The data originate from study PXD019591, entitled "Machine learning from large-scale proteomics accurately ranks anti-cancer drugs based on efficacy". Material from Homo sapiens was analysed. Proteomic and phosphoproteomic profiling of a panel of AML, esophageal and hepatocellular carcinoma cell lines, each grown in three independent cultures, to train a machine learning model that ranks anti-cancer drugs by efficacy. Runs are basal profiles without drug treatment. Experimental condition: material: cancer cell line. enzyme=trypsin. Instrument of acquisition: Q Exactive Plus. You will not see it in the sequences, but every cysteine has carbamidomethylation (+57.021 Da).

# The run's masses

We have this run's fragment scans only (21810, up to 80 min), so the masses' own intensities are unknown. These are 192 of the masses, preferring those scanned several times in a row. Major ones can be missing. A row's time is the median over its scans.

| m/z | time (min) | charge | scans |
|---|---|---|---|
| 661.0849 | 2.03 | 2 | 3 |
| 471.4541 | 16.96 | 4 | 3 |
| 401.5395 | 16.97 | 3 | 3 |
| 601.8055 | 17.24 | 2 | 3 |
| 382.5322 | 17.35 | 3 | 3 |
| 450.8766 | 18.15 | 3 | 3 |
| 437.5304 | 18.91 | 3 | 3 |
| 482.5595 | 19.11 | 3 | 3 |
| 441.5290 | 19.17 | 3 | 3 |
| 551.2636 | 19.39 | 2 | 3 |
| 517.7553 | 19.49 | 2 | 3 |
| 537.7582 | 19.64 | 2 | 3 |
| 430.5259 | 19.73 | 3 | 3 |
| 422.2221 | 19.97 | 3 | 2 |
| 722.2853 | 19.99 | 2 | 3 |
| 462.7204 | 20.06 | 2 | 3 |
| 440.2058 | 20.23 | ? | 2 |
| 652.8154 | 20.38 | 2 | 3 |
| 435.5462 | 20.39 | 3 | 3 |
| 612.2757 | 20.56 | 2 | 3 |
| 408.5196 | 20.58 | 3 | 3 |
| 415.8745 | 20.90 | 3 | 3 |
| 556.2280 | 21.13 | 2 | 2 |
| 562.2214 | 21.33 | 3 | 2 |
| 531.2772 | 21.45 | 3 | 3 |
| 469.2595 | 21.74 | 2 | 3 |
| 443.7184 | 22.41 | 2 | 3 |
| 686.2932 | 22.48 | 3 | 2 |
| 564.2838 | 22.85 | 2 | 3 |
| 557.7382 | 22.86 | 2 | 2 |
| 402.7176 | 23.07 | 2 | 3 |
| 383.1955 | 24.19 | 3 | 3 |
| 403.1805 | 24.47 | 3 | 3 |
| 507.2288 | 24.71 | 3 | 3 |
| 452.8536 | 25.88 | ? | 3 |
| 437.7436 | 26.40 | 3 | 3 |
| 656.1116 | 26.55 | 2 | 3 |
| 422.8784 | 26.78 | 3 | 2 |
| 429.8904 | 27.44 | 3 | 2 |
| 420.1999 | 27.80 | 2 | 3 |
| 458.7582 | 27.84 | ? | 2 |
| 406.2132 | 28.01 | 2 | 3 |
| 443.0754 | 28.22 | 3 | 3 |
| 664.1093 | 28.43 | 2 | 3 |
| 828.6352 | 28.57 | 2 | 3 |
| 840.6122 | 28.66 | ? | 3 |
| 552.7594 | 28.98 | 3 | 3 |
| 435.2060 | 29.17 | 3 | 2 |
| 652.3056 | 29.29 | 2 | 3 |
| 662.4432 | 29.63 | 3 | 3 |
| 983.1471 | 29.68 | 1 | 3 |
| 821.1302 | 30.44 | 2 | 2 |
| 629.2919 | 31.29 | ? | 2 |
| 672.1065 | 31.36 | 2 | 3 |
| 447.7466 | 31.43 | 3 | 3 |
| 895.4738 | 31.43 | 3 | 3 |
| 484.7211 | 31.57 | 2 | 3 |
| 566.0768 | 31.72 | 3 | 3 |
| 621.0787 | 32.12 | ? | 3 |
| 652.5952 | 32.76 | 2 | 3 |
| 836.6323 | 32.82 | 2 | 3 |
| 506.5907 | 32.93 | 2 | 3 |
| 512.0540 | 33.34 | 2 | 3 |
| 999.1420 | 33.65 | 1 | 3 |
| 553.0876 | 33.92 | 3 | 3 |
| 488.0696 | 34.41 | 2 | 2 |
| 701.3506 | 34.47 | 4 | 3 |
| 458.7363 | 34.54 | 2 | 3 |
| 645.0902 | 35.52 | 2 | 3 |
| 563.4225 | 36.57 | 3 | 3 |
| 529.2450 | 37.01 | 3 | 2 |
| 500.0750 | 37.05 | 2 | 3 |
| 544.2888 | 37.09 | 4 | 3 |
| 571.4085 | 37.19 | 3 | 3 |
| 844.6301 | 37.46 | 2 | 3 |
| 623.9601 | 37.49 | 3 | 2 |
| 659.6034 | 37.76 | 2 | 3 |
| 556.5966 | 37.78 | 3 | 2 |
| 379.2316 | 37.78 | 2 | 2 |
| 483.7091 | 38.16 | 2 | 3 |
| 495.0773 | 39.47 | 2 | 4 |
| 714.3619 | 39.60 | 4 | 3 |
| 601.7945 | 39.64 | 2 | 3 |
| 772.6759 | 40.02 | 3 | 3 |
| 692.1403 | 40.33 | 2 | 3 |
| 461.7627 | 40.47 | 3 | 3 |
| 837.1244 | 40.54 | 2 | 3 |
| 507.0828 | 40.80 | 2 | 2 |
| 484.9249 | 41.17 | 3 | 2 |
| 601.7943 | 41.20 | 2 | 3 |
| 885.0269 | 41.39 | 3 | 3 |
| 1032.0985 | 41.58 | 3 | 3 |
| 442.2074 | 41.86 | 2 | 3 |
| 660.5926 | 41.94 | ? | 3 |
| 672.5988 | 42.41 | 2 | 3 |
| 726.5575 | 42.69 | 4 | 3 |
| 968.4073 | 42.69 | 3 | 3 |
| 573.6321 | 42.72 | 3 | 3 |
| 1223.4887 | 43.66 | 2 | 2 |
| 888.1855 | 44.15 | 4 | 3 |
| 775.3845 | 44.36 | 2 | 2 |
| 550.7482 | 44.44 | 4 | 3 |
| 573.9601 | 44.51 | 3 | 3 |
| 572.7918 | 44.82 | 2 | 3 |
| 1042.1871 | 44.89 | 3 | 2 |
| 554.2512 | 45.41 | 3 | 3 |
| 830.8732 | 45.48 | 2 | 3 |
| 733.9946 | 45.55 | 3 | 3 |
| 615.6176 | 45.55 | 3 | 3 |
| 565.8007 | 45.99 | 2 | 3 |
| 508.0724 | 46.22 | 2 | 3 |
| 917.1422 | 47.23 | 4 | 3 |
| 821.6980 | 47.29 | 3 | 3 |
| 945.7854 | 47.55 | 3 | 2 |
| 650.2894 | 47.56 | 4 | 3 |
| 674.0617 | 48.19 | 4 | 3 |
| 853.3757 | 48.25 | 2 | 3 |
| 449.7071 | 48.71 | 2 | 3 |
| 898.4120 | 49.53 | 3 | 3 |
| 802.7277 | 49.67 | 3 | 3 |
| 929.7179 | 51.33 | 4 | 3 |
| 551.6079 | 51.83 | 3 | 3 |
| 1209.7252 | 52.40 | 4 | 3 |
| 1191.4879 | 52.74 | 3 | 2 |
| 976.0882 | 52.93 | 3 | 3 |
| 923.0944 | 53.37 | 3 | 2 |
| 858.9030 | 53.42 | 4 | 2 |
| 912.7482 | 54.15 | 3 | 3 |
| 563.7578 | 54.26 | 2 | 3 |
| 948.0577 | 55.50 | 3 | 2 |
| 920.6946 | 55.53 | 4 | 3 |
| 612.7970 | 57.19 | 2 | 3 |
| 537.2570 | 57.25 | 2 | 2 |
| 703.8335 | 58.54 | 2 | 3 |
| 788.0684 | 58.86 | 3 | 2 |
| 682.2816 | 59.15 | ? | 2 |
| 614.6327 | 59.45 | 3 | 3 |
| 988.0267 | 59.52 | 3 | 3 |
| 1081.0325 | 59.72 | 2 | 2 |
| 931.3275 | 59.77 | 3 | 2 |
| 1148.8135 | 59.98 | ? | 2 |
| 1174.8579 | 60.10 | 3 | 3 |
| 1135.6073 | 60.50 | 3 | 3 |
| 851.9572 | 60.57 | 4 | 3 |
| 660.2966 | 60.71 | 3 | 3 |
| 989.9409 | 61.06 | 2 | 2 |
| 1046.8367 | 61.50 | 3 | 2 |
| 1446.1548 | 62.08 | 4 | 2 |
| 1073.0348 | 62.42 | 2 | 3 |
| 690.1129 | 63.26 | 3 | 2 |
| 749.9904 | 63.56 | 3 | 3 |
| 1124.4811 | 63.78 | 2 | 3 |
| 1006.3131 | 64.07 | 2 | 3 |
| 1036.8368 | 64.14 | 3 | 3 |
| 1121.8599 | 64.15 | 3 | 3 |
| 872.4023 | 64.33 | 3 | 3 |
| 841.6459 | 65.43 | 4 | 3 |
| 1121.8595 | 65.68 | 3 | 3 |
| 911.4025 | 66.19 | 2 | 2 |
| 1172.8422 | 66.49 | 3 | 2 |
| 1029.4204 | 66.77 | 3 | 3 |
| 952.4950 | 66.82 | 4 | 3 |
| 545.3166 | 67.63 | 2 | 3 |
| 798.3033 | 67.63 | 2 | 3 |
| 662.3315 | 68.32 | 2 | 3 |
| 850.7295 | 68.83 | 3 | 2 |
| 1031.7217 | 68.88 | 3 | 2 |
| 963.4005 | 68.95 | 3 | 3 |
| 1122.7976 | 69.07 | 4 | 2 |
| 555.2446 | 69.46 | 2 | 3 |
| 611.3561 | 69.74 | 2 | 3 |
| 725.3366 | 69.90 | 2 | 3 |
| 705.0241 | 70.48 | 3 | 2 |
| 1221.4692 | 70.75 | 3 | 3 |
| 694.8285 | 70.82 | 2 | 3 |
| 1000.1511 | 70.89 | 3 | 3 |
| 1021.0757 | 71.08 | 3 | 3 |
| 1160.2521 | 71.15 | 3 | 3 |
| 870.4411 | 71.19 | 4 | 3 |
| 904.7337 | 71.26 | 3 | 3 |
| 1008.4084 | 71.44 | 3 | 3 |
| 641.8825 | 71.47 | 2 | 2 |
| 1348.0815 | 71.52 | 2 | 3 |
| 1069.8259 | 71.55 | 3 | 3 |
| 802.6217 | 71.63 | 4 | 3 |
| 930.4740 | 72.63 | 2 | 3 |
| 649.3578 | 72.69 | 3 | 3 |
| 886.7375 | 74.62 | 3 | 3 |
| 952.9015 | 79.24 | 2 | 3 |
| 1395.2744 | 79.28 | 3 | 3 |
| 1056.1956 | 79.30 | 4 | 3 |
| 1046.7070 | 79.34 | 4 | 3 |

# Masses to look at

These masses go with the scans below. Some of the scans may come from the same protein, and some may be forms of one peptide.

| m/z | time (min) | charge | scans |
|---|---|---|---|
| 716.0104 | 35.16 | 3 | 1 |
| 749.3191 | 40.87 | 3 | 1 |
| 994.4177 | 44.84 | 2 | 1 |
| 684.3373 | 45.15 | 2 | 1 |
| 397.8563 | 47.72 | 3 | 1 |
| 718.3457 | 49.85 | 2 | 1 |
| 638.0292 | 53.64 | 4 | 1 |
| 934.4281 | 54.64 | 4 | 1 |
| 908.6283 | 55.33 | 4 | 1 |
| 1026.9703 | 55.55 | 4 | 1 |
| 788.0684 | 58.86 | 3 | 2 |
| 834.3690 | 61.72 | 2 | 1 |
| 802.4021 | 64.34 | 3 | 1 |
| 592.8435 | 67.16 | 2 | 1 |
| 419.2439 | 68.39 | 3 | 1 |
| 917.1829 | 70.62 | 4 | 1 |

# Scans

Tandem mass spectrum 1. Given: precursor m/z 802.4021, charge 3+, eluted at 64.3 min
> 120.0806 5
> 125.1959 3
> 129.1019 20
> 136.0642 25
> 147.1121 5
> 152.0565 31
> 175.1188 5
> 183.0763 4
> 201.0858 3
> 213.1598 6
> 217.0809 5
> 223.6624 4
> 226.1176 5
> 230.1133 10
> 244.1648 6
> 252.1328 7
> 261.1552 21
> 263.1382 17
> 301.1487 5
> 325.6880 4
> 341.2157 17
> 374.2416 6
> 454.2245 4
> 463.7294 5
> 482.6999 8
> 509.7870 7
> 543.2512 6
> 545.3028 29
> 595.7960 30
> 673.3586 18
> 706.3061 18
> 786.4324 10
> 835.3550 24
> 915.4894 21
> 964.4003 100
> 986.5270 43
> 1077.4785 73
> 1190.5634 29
Matched peaks:
147.1121  y(1) +K
261.1552  y(2) +N
374.2416  y(3) +I
545.3028  y(5) +GN
673.3586  y(6) +Q
786.4324  y(7) +I
915.4894  y(8) +E
986.5270  y(9) +A
543.2512  b(4)
706.3061  b(5) +Y
835.3550  b(6) +E
964.4003  b(7) +E
482.6999  b(7)++
1077.4785  b(8) +L
1190.5634  b(9) +L
595.7960  b(9)++
129.1019  y(1)-H2O
183.0763  int. AE-H2O
201.0858  int. AE
230.1133  int. TQ
263.1382  int. VY
301.1487  int. TQA
Ranked matches:
* (carb)-ERDVYEELLTQAEIQGNINK - 75%
Protein: Ras GTPase-activating-like protein IQGAP1 (IQGAP1, P46940), if the peptide is right

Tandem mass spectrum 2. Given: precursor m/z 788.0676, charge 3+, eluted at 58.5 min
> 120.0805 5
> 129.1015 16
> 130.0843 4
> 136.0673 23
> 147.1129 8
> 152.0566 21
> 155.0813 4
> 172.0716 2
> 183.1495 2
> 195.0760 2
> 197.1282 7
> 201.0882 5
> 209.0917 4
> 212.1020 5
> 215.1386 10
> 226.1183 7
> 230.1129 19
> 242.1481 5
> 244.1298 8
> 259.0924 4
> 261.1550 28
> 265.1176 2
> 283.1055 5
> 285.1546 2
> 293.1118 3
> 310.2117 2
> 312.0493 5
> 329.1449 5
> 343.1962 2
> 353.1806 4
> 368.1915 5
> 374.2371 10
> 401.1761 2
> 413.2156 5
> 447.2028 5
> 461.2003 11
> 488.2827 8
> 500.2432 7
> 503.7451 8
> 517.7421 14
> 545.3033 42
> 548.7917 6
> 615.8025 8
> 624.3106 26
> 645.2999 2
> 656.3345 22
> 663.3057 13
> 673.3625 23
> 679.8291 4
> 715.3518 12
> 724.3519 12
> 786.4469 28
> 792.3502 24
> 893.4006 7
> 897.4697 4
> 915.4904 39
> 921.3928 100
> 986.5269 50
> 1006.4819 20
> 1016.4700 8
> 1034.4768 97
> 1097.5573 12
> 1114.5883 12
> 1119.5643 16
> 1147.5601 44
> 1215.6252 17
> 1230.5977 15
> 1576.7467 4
Matched peaks:
147.1129  y(1) +K
261.1550  y(2) +N
374.2371  y(3) +I
488.2827  y(4) +N
545.3033  y(5) +G
673.3625  y(6) +Q
786.4469  y(7) +I
915.4904  y(8) +E
986.5269  y(9) +A
1114.5883  y(10) +Q
1215.6252  y(11) +T
401.1761  b(3) +ERD
500.2432  b(4) +V
663.3057  b(5) +Y
792.3502  b(6) +E
921.3928  b(7) +E
461.2003  b(7)++
1034.4768  b(8) +L
517.7421  b(8)++
1147.5601  b(9) +L
724.3519  b(12)++ +TQA
1576.7467  b(13) +E
129.1015  y(1)-H2O
130.0843  y(1)-NH3
244.1298  y(2)-NH3
656.3345  y(6)-NH3
897.4697  y(8)-H2O
1097.5573  y(10)-NH3
548.7917  y(10)-H2O++
645.2999  b(5)-H2O
1016.4700  b(8)-H2O
1230.5977  b(10)-H2O
615.8025  b(10)-H2O++
679.8291  b(11)-H2O++
715.3518  b(12)-H2O++
893.4006  a(7)
1006.4819  a(8)
1119.5643  a(9)
172.0716  int. GN
197.1282  int. LT-H2O
201.0882  int. AE
212.1020  int. TQ-H2O
215.1386  int. LT
230.1129  int. TQ
242.1481  int. IQ
259.0924  int. EE
265.1176  int. YE-CO
285.1546  int. GNI
293.1118  int. YE
329.1449  int. QAE
343.1962  int. LTQ
413.2156  int. IQGN
Ranked matches:
* ERDVYEELLTQAEIQGNINK - 99%
Protein: Ras GTPase-activating-like protein IQGAP1 (IQGAP1, P46940)

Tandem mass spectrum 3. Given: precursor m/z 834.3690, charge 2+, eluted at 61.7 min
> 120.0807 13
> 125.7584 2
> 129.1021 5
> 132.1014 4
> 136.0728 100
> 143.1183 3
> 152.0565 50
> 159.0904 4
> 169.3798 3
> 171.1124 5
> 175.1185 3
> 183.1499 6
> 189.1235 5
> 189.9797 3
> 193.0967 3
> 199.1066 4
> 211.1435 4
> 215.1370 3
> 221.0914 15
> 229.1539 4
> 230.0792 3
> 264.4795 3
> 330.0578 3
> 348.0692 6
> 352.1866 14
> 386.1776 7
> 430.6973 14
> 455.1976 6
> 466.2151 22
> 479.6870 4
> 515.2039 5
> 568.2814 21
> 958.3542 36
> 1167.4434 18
Matched peaks:
132.1014  y(1) +I
189.1235  y(2) +G
352.1866  y(3) +Y
386.1776  b(3) +RND
958.3542  b(7)
479.6870  b(7)++
515.2039  b(8)++ +A
171.1124  y(2)-H2O
455.1976  b(4)-H3PO4
568.2814  b(5)-H3PO4
430.6973  b(7)-H3PO4++
466.2151  b(8)-H3PO4++
193.0967  int. YG-CO
221.0914  int. YG
136.0728  imm(Y)
Ranked matches:
* RNDS(ph)IYEASSLYGI - 99%
Protein: Multivesicular body subunit 12A (MVB12A, Q96EY5)

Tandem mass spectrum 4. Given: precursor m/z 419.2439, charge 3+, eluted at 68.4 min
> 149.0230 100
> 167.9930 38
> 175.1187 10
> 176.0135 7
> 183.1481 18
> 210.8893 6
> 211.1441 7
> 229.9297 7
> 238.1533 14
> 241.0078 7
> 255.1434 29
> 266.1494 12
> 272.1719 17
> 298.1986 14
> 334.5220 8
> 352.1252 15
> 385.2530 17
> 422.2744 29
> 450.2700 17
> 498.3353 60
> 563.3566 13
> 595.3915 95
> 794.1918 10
Matched peaks:
175.1187  y(1) +R
272.1719  y(2) +P
385.2530  y(3) +I
498.3353  y(4) +L
595.3915  y(5) +P
298.1986  y(5)++
352.1252  b(3) +ALS(ph)
255.1434  y(2)-NH3
450.2700  b(5)-H3PO4
563.3566  b(6)-H3PO4
183.1481  int. IP-CO
211.1441  int. IP
Ranked matches:
* ALS(ph)PVIPLIPR - 99%
Protein: Histone-lysine N-methyltransferase 2D (KMT2D, O14686)

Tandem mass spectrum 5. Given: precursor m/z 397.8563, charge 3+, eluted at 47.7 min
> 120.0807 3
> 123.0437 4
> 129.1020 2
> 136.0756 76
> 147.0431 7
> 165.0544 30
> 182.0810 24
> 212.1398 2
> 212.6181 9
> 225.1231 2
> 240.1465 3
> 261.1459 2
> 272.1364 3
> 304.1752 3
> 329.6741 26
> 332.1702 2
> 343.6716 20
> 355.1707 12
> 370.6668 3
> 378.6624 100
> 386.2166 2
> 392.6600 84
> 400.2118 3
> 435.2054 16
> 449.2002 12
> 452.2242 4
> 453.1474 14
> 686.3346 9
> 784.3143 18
Matched peaks:
182.0810  y(1) +Y
272.1364  b(2) +DR
453.1474  b(3) +T(ph)
784.3143  b(6) +PPH
392.6600  b(6)++
449.2002  b(7)++ +L
355.1707  b(3)-H3PO4
452.2242  b(4)-H3PO4
686.3346  b(6)-H3PO4
343.6716  b(6)-H3PO4++
400.2118  b(7)-H3PO4++
332.1702  int. PPH
136.0756  imm(Y)
Ranked matches:
* DRT(ph)PPHLLY - 99%
Protein: Putative RNA-binding protein 15B (RBM15B, Q8NDT2)

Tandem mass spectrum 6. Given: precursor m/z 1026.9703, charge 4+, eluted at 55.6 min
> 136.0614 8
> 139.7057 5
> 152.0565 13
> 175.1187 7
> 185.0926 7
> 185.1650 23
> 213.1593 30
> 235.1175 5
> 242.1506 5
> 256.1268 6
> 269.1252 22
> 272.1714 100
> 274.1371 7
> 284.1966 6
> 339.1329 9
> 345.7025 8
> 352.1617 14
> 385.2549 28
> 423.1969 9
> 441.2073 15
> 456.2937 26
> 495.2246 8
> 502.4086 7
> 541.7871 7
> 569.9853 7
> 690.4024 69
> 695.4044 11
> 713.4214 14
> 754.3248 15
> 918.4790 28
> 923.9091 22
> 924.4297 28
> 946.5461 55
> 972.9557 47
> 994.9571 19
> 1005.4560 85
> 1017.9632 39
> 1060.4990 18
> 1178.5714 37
Matched peaks: no ion series assigned
Ranked matches: none found

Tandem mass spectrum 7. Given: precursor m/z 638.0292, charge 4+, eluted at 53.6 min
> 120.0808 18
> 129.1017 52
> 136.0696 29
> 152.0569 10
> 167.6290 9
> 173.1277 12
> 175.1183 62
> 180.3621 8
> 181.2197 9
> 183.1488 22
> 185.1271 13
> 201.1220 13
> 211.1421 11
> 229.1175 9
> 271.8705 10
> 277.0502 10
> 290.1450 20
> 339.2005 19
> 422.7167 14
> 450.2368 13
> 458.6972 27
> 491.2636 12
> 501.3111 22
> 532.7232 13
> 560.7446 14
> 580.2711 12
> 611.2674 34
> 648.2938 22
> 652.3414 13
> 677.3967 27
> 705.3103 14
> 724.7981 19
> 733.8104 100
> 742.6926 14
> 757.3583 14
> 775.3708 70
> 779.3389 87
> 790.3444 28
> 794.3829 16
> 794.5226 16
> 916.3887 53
Matched peaks:
175.1183  y(1) +R
290.1450  y(2) +D
648.2938  y(5) +QTE
779.3389  y(6) +M
916.3887  y(7) +H
458.6972  y(7)++
560.7446  y(9)++ +GF
611.2674  y(10)++ +T
733.8104  y(13)++ +GGM
790.3444  y(14)++ +L
724.7981  y(13)-H2O++
775.3708  b(7)-H3PO4
183.1488  int. PL-CO
211.1421  int. PL
120.0808  imm(F)
Ranked matches:
* KLTAT(ph)PT(ph)PLGGMTGFHMQTEDR - 65%
* KLT(ph)AT(ph)PTPLGGMTGFHMQTEDR - 15%
* KLT(ph)ATPT(ph)PLGGMTGFHMQTEDR - 15%
Localization is not certain.
Protein: Splicing factor 3B subunit 1 (SF3B1, O75533)

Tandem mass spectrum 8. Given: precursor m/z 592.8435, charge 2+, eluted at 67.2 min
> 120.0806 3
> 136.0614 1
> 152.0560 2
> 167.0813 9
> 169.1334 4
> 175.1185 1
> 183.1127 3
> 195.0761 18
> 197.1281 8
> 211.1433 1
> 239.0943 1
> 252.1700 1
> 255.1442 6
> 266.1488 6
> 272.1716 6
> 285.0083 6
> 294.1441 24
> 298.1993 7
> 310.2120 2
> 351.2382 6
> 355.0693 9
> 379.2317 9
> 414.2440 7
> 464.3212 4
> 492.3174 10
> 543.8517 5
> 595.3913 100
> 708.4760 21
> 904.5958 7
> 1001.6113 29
Compared with scan 4, the neutral mass is about 71.04 Da lighter. Shared peaks include scan 4's y(1), y(2), y(5) and y(5)++.
Matched peaks:
175.1185  y(1) +R
272.1716  y(2) +P
595.3913  y(5) +PLI
298.1993  y(5)++
708.4760  y(6) +I
904.5958  y(8) +PV
255.1442  y(2)-NH3
183.1127  b(2)-H3PO4
379.2317  b(4)-H3PO4
492.3174  b(5)-H3PO4
543.8517  precursor-H3PO4++
169.1334  int. PV-CO
197.1281  int. PV
211.1433  int. IP
310.2120  int. PVI
Ranked matches:
* LS(ph)PVIPLIPR - 99%
Protein: Histone-lysine N-methyltransferase 2D (KMT2D, O14686)

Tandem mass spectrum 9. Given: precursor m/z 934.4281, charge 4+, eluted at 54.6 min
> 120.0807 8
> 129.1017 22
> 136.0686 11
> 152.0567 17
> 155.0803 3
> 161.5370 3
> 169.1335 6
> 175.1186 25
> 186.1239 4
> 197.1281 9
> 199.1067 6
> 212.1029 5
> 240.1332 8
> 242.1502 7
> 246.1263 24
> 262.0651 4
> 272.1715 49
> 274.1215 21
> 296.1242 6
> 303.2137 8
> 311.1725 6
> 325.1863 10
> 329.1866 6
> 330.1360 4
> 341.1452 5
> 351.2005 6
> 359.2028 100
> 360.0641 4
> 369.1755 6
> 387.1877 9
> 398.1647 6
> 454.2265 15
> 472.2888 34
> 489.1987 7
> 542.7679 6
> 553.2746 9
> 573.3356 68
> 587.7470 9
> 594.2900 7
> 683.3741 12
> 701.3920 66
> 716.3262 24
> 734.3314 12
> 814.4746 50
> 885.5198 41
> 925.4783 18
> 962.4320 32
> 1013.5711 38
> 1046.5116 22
Matched peaks:
175.1186  y(1) +R
272.1715  y(2) +P
359.2028  y(3) +S
472.2888  y(4) +L
573.3356  y(5) +T
701.3920  y(6) +Q
351.2005  y(6)++
814.4746  y(7) +L
885.5198  y(8) +A
1013.5711  y(9) +Q
387.1877  b(3) +EKE
734.3314  b(6) +PSY
962.4320  b(8) +PM
683.3741  y(6)-H2O
240.1332  b(2)-H2O
369.1755  b(3)-H2O
716.3262  b(6)-H2O
155.0803  int. PG
169.1335  int. PV-CO
197.1281  int. PV
242.1502  int. LQ
325.1863  int. PVQ
398.1647  int. PGEN
454.2265  int. PVQE
Ranked matches:
* EKEPSYPMPVQETQAPES(ph)PGENSEQALQTLSPR - 70%
* EKEPSYPMPVQET(ph)QAPESPGENSEQALQTLSPR - 15%
* EKEPSYPMPVQETQAPESPGENS(ph)EQALQTLSPR - 5%
Localization is not certain.
Protein: Mitochondrial antiviral-signaling protein (MAVS, Q7Z434)

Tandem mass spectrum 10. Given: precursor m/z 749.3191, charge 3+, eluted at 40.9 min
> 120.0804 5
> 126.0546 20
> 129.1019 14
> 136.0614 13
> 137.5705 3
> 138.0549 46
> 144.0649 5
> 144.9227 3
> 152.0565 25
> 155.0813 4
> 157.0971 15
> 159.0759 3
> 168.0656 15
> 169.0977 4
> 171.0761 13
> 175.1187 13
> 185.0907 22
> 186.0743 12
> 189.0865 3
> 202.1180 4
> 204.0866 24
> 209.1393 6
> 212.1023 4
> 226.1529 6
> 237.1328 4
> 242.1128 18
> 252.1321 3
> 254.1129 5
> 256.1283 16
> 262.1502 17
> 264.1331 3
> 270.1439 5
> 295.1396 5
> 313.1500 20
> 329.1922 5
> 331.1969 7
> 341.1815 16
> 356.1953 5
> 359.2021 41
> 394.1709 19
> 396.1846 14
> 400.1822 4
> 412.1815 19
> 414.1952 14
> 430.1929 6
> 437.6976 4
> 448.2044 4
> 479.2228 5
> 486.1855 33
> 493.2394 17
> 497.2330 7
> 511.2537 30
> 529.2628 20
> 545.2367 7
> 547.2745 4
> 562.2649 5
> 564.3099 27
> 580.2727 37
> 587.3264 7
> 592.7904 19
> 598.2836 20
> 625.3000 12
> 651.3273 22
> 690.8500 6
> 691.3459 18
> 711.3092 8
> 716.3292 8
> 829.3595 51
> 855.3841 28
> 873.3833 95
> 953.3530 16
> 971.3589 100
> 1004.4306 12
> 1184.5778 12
Matched peaks:
175.1187  y(1) +R
262.1502  y(2) +S
359.2021  y(3) +P
971.3589  y(8)
486.1855  y(8)++
159.0759  b(2) +AS
448.2044  b(5) +TST
547.2745  b(6) +V
873.3833  y(8)-H3PO4
953.3530  y(8)-H2O
1004.4306  y(9)-H3PO4
242.1128  b(3)-H2O
430.1929  b(5)-H2O
529.2628  b(6)-H2O
295.1396  int. PSQ-H2O
313.1500  int. PSQ
400.1822  int. SPSQ
414.1952  int. PSQT
497.2330  int. PSPSQ
545.2367  int. PSQTM
598.2836  int. PSPSQT
Ranked matches:
* ASTSTVPSPSQTMPSCTS(ph)PSR - 80%
* ASTSTVPSPSQTMPSCT(ph)SPSR - 10%
Localization is not certain.
Protein: AN1-type zinc finger protein 2B (ZFAND2B, Q8WV99)

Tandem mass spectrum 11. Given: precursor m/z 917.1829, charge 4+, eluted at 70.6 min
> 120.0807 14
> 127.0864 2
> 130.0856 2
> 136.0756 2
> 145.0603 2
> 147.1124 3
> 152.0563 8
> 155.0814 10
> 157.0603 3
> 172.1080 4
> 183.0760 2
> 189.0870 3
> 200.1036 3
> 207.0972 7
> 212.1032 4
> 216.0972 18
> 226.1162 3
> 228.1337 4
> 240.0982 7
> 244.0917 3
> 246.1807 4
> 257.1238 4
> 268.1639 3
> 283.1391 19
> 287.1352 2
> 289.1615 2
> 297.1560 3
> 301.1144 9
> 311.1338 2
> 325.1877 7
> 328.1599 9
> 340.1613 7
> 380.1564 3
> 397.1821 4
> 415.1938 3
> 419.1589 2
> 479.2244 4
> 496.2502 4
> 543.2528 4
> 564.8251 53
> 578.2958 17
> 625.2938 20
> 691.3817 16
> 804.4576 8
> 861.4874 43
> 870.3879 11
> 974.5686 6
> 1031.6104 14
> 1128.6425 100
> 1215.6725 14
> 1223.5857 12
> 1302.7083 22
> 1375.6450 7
Matched peaks:
147.1124  y(1) +K
246.1807  y(2) +V
578.2958  y(5) +NSM
691.3817  y(6) +I
804.4576  y(7) +L
861.4874  y(8) +G
974.5686  y(9) +L
1128.6425  y(11) +PG
564.8251  y(11)++
1215.6725  y(12) +S
1302.7083  y(13) +S
145.0603  b(2) +SG
130.0856  y(1)-NH3
301.1144  b(4)-H3PO4
625.2938  b(7)-H3PO4
127.0864  int. GP-CO
155.0814  int. GP
172.1080  int. QA-CO
200.1036  int. QA
212.1032  int. PN
216.0972  int. SQ
228.1337  int. NL
257.1238  int. QQ
268.1639  int. PGL
283.1391  int. PGQ
287.1352  int. ASQ
325.1877  int. PNL
328.1599  int. QAQ
340.1613  int. GPGQ
415.1938  int. SQAQ
Ranked matches:
* SGSS(ph)PNLNMGVGGPGQVMASQAQQSSPGLGLINSMVK - 70%
* SGS(ph)SPNLNMGVGGPGQVMASQAQQSSPGLGLINSMVK - 15%
Localization is not certain.
Protein: Histone acetyltransferase p300 (EP300, Q09472)

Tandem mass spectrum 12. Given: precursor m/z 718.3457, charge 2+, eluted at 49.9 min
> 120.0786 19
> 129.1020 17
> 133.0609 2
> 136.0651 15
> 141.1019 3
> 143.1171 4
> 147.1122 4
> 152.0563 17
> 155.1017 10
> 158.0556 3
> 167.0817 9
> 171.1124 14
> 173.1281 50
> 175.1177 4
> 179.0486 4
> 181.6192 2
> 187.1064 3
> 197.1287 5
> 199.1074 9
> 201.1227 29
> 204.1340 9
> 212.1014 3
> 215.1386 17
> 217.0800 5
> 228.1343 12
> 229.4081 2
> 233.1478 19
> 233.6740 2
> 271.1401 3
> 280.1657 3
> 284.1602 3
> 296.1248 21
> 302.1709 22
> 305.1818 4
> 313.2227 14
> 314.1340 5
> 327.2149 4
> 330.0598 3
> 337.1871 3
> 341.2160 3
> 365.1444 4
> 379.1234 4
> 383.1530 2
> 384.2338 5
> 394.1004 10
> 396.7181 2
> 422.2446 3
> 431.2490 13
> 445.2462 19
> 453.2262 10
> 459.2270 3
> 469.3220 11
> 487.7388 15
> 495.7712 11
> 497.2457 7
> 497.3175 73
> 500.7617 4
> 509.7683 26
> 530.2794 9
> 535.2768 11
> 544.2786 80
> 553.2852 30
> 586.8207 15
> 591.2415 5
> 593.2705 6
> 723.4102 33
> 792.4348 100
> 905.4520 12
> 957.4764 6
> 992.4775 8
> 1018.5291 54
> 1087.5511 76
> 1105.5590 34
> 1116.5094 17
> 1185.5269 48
Matched peaks:
233.1478  y(2) +LT
171.1124  b(2) +LG
228.1343  b(3) +G
341.2160  b(4) +L
497.3175  b(5) +R
723.4102  b(7) +PE
1116.5094  b(10) +S(ph)PE
215.1386  y(2)-H2O
302.1709  y(3)-H2O
792.4348  b(8)-H3PO4
396.7181  b(8)-H3PO4++
445.2462  b(9)-H3PO4++
1018.5291  b(10)-H3PO4
509.7683  b(10)-H3PO4++
1105.5590  b(11)-H3PO4
1185.5269  b(11)-H2O
553.2852  b(11)-H3PO4++
593.2705  b(11)-H2O++
143.1171  a(2)
313.2227  a(4)
469.3220  a(5)
173.1281  int. SL-CO
201.1227  int. SL
217.0800  int. ES
296.1248  int. PES-H2O
314.1340  int. PES
327.2149  int. GLR
384.2338  int. GGLR
394.1004  int. PES(ph)
Ranked matches:
* LGGLRPES(ph)PESLT - 99%
Protein: Coiled-coil domain-containing protein 86 (CCDC86, Q9H6F5)

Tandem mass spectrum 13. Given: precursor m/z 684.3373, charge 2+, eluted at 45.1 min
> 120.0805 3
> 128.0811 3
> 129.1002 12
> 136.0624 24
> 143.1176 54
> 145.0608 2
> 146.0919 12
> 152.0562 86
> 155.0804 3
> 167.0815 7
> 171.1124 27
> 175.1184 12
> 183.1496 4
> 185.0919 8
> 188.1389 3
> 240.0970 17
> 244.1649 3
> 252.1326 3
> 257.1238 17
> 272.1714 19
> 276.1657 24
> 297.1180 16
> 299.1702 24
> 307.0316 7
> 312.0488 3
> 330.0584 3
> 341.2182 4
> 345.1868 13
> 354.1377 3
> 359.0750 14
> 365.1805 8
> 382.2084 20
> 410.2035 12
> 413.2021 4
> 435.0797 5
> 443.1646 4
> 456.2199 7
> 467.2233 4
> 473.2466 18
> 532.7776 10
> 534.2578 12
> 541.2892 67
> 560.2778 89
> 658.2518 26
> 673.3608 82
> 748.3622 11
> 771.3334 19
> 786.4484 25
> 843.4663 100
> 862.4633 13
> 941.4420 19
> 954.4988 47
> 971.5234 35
Matched peaks:
175.1184  y(1) +R
276.1657  y(2) +T
443.1646  y(3) +S(ph)
658.2518  y(5) +SQ
771.3334  y(6) +L
941.4420  y(8) +GL
171.1124  b(2) +GI
299.1702  b(3) +Q
345.1868  y(3)-H3PO4
473.2466  y(4)-H3PO4
560.2778  y(5)-H3PO4
673.3608  y(6)-H3PO4
786.4484  y(7)-H3PO4
843.4663  y(8)-H3PO4
971.5234  y(9)-H3PO4
410.2035  b(4)-NH3
467.2233  b(5)-NH3
143.1176  a(2)
257.1238  int. QQ
Ranked matches:
* GIQQGLLSQS(ph)TR - 95%
Protein: Polymerase delta-interacting protein 3 (POLDIP3, Q9BY77)

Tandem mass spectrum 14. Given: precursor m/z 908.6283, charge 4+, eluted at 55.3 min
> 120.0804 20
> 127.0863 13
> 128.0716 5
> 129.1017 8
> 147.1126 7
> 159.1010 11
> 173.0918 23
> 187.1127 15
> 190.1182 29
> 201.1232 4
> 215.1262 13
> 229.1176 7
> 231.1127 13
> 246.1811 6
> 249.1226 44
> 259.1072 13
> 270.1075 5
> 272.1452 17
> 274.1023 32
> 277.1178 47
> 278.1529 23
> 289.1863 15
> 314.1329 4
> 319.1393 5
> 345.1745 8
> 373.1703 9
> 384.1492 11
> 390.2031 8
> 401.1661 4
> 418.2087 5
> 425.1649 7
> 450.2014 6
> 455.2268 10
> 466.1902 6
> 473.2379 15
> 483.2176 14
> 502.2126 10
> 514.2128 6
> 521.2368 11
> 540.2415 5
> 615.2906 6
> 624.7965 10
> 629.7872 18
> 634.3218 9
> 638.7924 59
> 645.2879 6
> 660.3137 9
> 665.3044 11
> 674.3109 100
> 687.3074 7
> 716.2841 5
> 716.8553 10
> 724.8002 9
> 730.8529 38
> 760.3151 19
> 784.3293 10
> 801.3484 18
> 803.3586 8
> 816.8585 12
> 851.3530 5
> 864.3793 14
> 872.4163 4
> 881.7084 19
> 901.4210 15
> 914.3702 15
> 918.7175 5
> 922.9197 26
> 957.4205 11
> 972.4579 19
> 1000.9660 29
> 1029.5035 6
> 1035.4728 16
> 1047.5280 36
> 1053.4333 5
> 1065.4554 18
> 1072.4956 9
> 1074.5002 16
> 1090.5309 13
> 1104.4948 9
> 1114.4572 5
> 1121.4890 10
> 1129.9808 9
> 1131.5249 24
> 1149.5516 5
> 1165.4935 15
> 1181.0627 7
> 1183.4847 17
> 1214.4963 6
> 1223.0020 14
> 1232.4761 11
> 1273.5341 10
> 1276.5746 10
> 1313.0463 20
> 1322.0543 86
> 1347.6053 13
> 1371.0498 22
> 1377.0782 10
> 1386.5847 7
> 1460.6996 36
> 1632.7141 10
Matched peaks:
147.1126  y(1) +K
278.1529  y(2) +M
450.2014  y(4) +GD
521.2368  y(5) +A
634.3218  y(6) +L
1149.5516  y(10)
1114.4572  y(18)++
1214.4963  y(20)++ +AE
914.3702  y(23)+++ +PTD
277.1178  b(2) +EF
390.2031  b(3) +I
129.1017  y(1)-H2O
1131.5249  y(10)-H2O
864.3793  y(15)-H3PO4++
957.4205  y(16)-H3PO4++
1065.4554  y(18)-H3PO4++
1129.9808  y(19)-H3PO4++
1165.4935  y(20)-H3PO4++
1223.0020  y(21)-H3PO4++
1273.5341  y(22)-H3PO4++
259.1072  b(2)-H2O
473.2379  b(4)-H2O
645.2879  b(6)-H2O
1322.0543  b(23)-H3PO4++
249.1226  a(2)
274.1023  int. TGD
314.1329  int. PTD
373.1703  int. TGDV
401.1661  int. GDVE
514.2128  int. PTDAE
120.0804  imm(F)
Ranked matches:
* EFITGDVEPTDAESEWHS(ph)ENEEEEKLAGDMK - 98%
Protein: Nucleosome assembly protein 1-like 4 (NAP1L4, Q99733)

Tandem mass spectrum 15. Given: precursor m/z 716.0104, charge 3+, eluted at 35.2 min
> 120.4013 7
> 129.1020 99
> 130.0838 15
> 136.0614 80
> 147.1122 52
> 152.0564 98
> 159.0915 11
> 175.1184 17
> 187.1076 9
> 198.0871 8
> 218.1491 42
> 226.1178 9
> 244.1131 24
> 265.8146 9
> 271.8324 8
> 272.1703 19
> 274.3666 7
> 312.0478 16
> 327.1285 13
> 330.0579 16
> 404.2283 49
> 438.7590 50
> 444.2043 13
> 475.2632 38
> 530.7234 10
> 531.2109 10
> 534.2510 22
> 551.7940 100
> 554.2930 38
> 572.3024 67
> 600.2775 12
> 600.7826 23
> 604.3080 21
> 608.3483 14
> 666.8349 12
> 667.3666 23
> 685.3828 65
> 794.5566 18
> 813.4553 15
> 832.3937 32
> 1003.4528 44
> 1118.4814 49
Matched peaks:
147.1122  y(1) +K
218.1491  y(2) +A
404.2283  y(3) +W
475.2632  y(4) +A
604.3080  y(5) +E
832.3937  y(7) +NN
1003.4528  y(9) +GN
1118.4814  y(10) +D
572.3024  b(5)
685.3828  b(6) +I
813.4553  b(7) +Q
129.1020  y(1)-H2O
130.0838  y(1)-NH3
226.1178  b(2)-H2O
554.2930  b(5)-H2O
667.3666  b(6)-H2O
444.2043  int. DQTV
159.0915  imm(W)
Ranked matches:
* KDQTVIQNTDGNNNEAWAK - 99%
Protein: Serotransferrin (TF, Q29443, Bos taurus), a common contaminant

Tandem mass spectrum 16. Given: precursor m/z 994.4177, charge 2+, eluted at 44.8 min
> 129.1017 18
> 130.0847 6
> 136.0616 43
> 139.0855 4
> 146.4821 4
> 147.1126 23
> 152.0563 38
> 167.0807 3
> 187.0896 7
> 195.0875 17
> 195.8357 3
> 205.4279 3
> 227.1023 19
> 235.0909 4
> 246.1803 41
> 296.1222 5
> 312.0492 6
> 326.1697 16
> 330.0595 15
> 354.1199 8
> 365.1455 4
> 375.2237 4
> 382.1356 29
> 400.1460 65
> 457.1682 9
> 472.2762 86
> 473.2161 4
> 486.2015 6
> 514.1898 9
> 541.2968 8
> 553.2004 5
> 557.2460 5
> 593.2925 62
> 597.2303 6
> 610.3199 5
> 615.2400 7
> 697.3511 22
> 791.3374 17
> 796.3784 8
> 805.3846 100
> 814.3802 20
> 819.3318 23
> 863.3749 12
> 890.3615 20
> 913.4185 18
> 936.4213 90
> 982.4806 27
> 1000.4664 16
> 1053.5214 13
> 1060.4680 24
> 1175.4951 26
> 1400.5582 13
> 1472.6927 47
Matched peaks:
147.1126  y(1) +K
246.1803  y(2) +V
375.2237  y(3) +E
472.2762  y(4) +P
863.3749  y(17)++
400.1460  b(3) +MMH
457.1682  b(4) +G
514.1898  b(5) +G
615.2400  b(6) +T
819.3318  b(8) +GF
890.3615  b(9) +A
1060.4680  b(11) +GI
1175.4951  b(12) +D
129.1017  y(1)-H2O
130.0847  y(1)-NH3
541.2968  y(5)-H3PO4
814.3802  y(17)-H3PO4++
382.1356  b(3)-H2O
597.2303  b(6)-H2O
235.0909  a(2)
326.1697  int. PEV
Ranked matches:
* MMHGGTGFAGIDSSS(ph)PEVK - 75%
* MMHGGTGFAGIDS(ph)SSPEVK - 15%
* MMHGGTGFAGIDSS(ph)SPEVK - 10%
Localization is not certain.
Protein: Poly(rC)-binding protein 1 (PCBP1, Q15365)

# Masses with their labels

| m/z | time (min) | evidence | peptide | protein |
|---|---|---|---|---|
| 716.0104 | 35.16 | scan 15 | KDQTVIQNTDGNNNEAWAK | TF of Bos taurus, a contaminant |
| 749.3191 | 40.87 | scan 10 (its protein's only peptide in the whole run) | ASTSTVPSPSQTMPSCTS(ph)PSR (site uncertain) | ZFAND2B (rests on one peptide) |
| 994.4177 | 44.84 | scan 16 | MMHGGTGFAGIDSSS(ph)PEVK (site uncertain) | PCBP1 |
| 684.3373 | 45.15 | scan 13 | GIQQGLLSQS(ph)TR | POLDIP3 |
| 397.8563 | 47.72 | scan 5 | DRT(ph)PPHLLY | RBM15B |
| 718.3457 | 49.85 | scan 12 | LGGLRPES(ph)PESLT | CCDC86 |
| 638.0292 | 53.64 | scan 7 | KLTAT(ph)PT(ph)PLGGMTGFHMQTEDR (site uncertain) | SF3B1 |
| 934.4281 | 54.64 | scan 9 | EKEPSYPMPVQETQAPES(ph)PGENSEQALQTLSPR (site uncertain) | MAVS |
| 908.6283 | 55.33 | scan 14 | EFITGDVEPTDAESEWHS(ph)ENEEEEKLAGDMK | NAP1L4 |
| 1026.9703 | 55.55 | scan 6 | unassigned | - |
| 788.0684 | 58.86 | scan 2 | ERDVYEELLTQAEIQGNINK | IQGAP1 |
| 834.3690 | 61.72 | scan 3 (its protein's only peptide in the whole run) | RNDS(ph)IYEASSLYGI | MVB12A (rests on one peptide) |
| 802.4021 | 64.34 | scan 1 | (carb)-ERDVYEELLTQAEIQGNINK (uncertain) | IQGAP1, if the peptide is right |
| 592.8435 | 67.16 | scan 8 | LS(ph)PVIPLIPR | KMT2D |
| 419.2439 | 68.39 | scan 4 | ALS(ph)PVIPLIPR | KMT2D |
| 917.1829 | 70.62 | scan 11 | SGSS(ph)PNLNMGVGGPGQVMASQAQQSSPGLGLINSMVK (site uncertain) | EP300 |

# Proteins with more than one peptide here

- Scans 4 and 8: 2 peptides of Histone-lysine N-methyltransferase 2D (KMT2D, O14686). These scans cover residues 4736-4746 of its 5537 residues.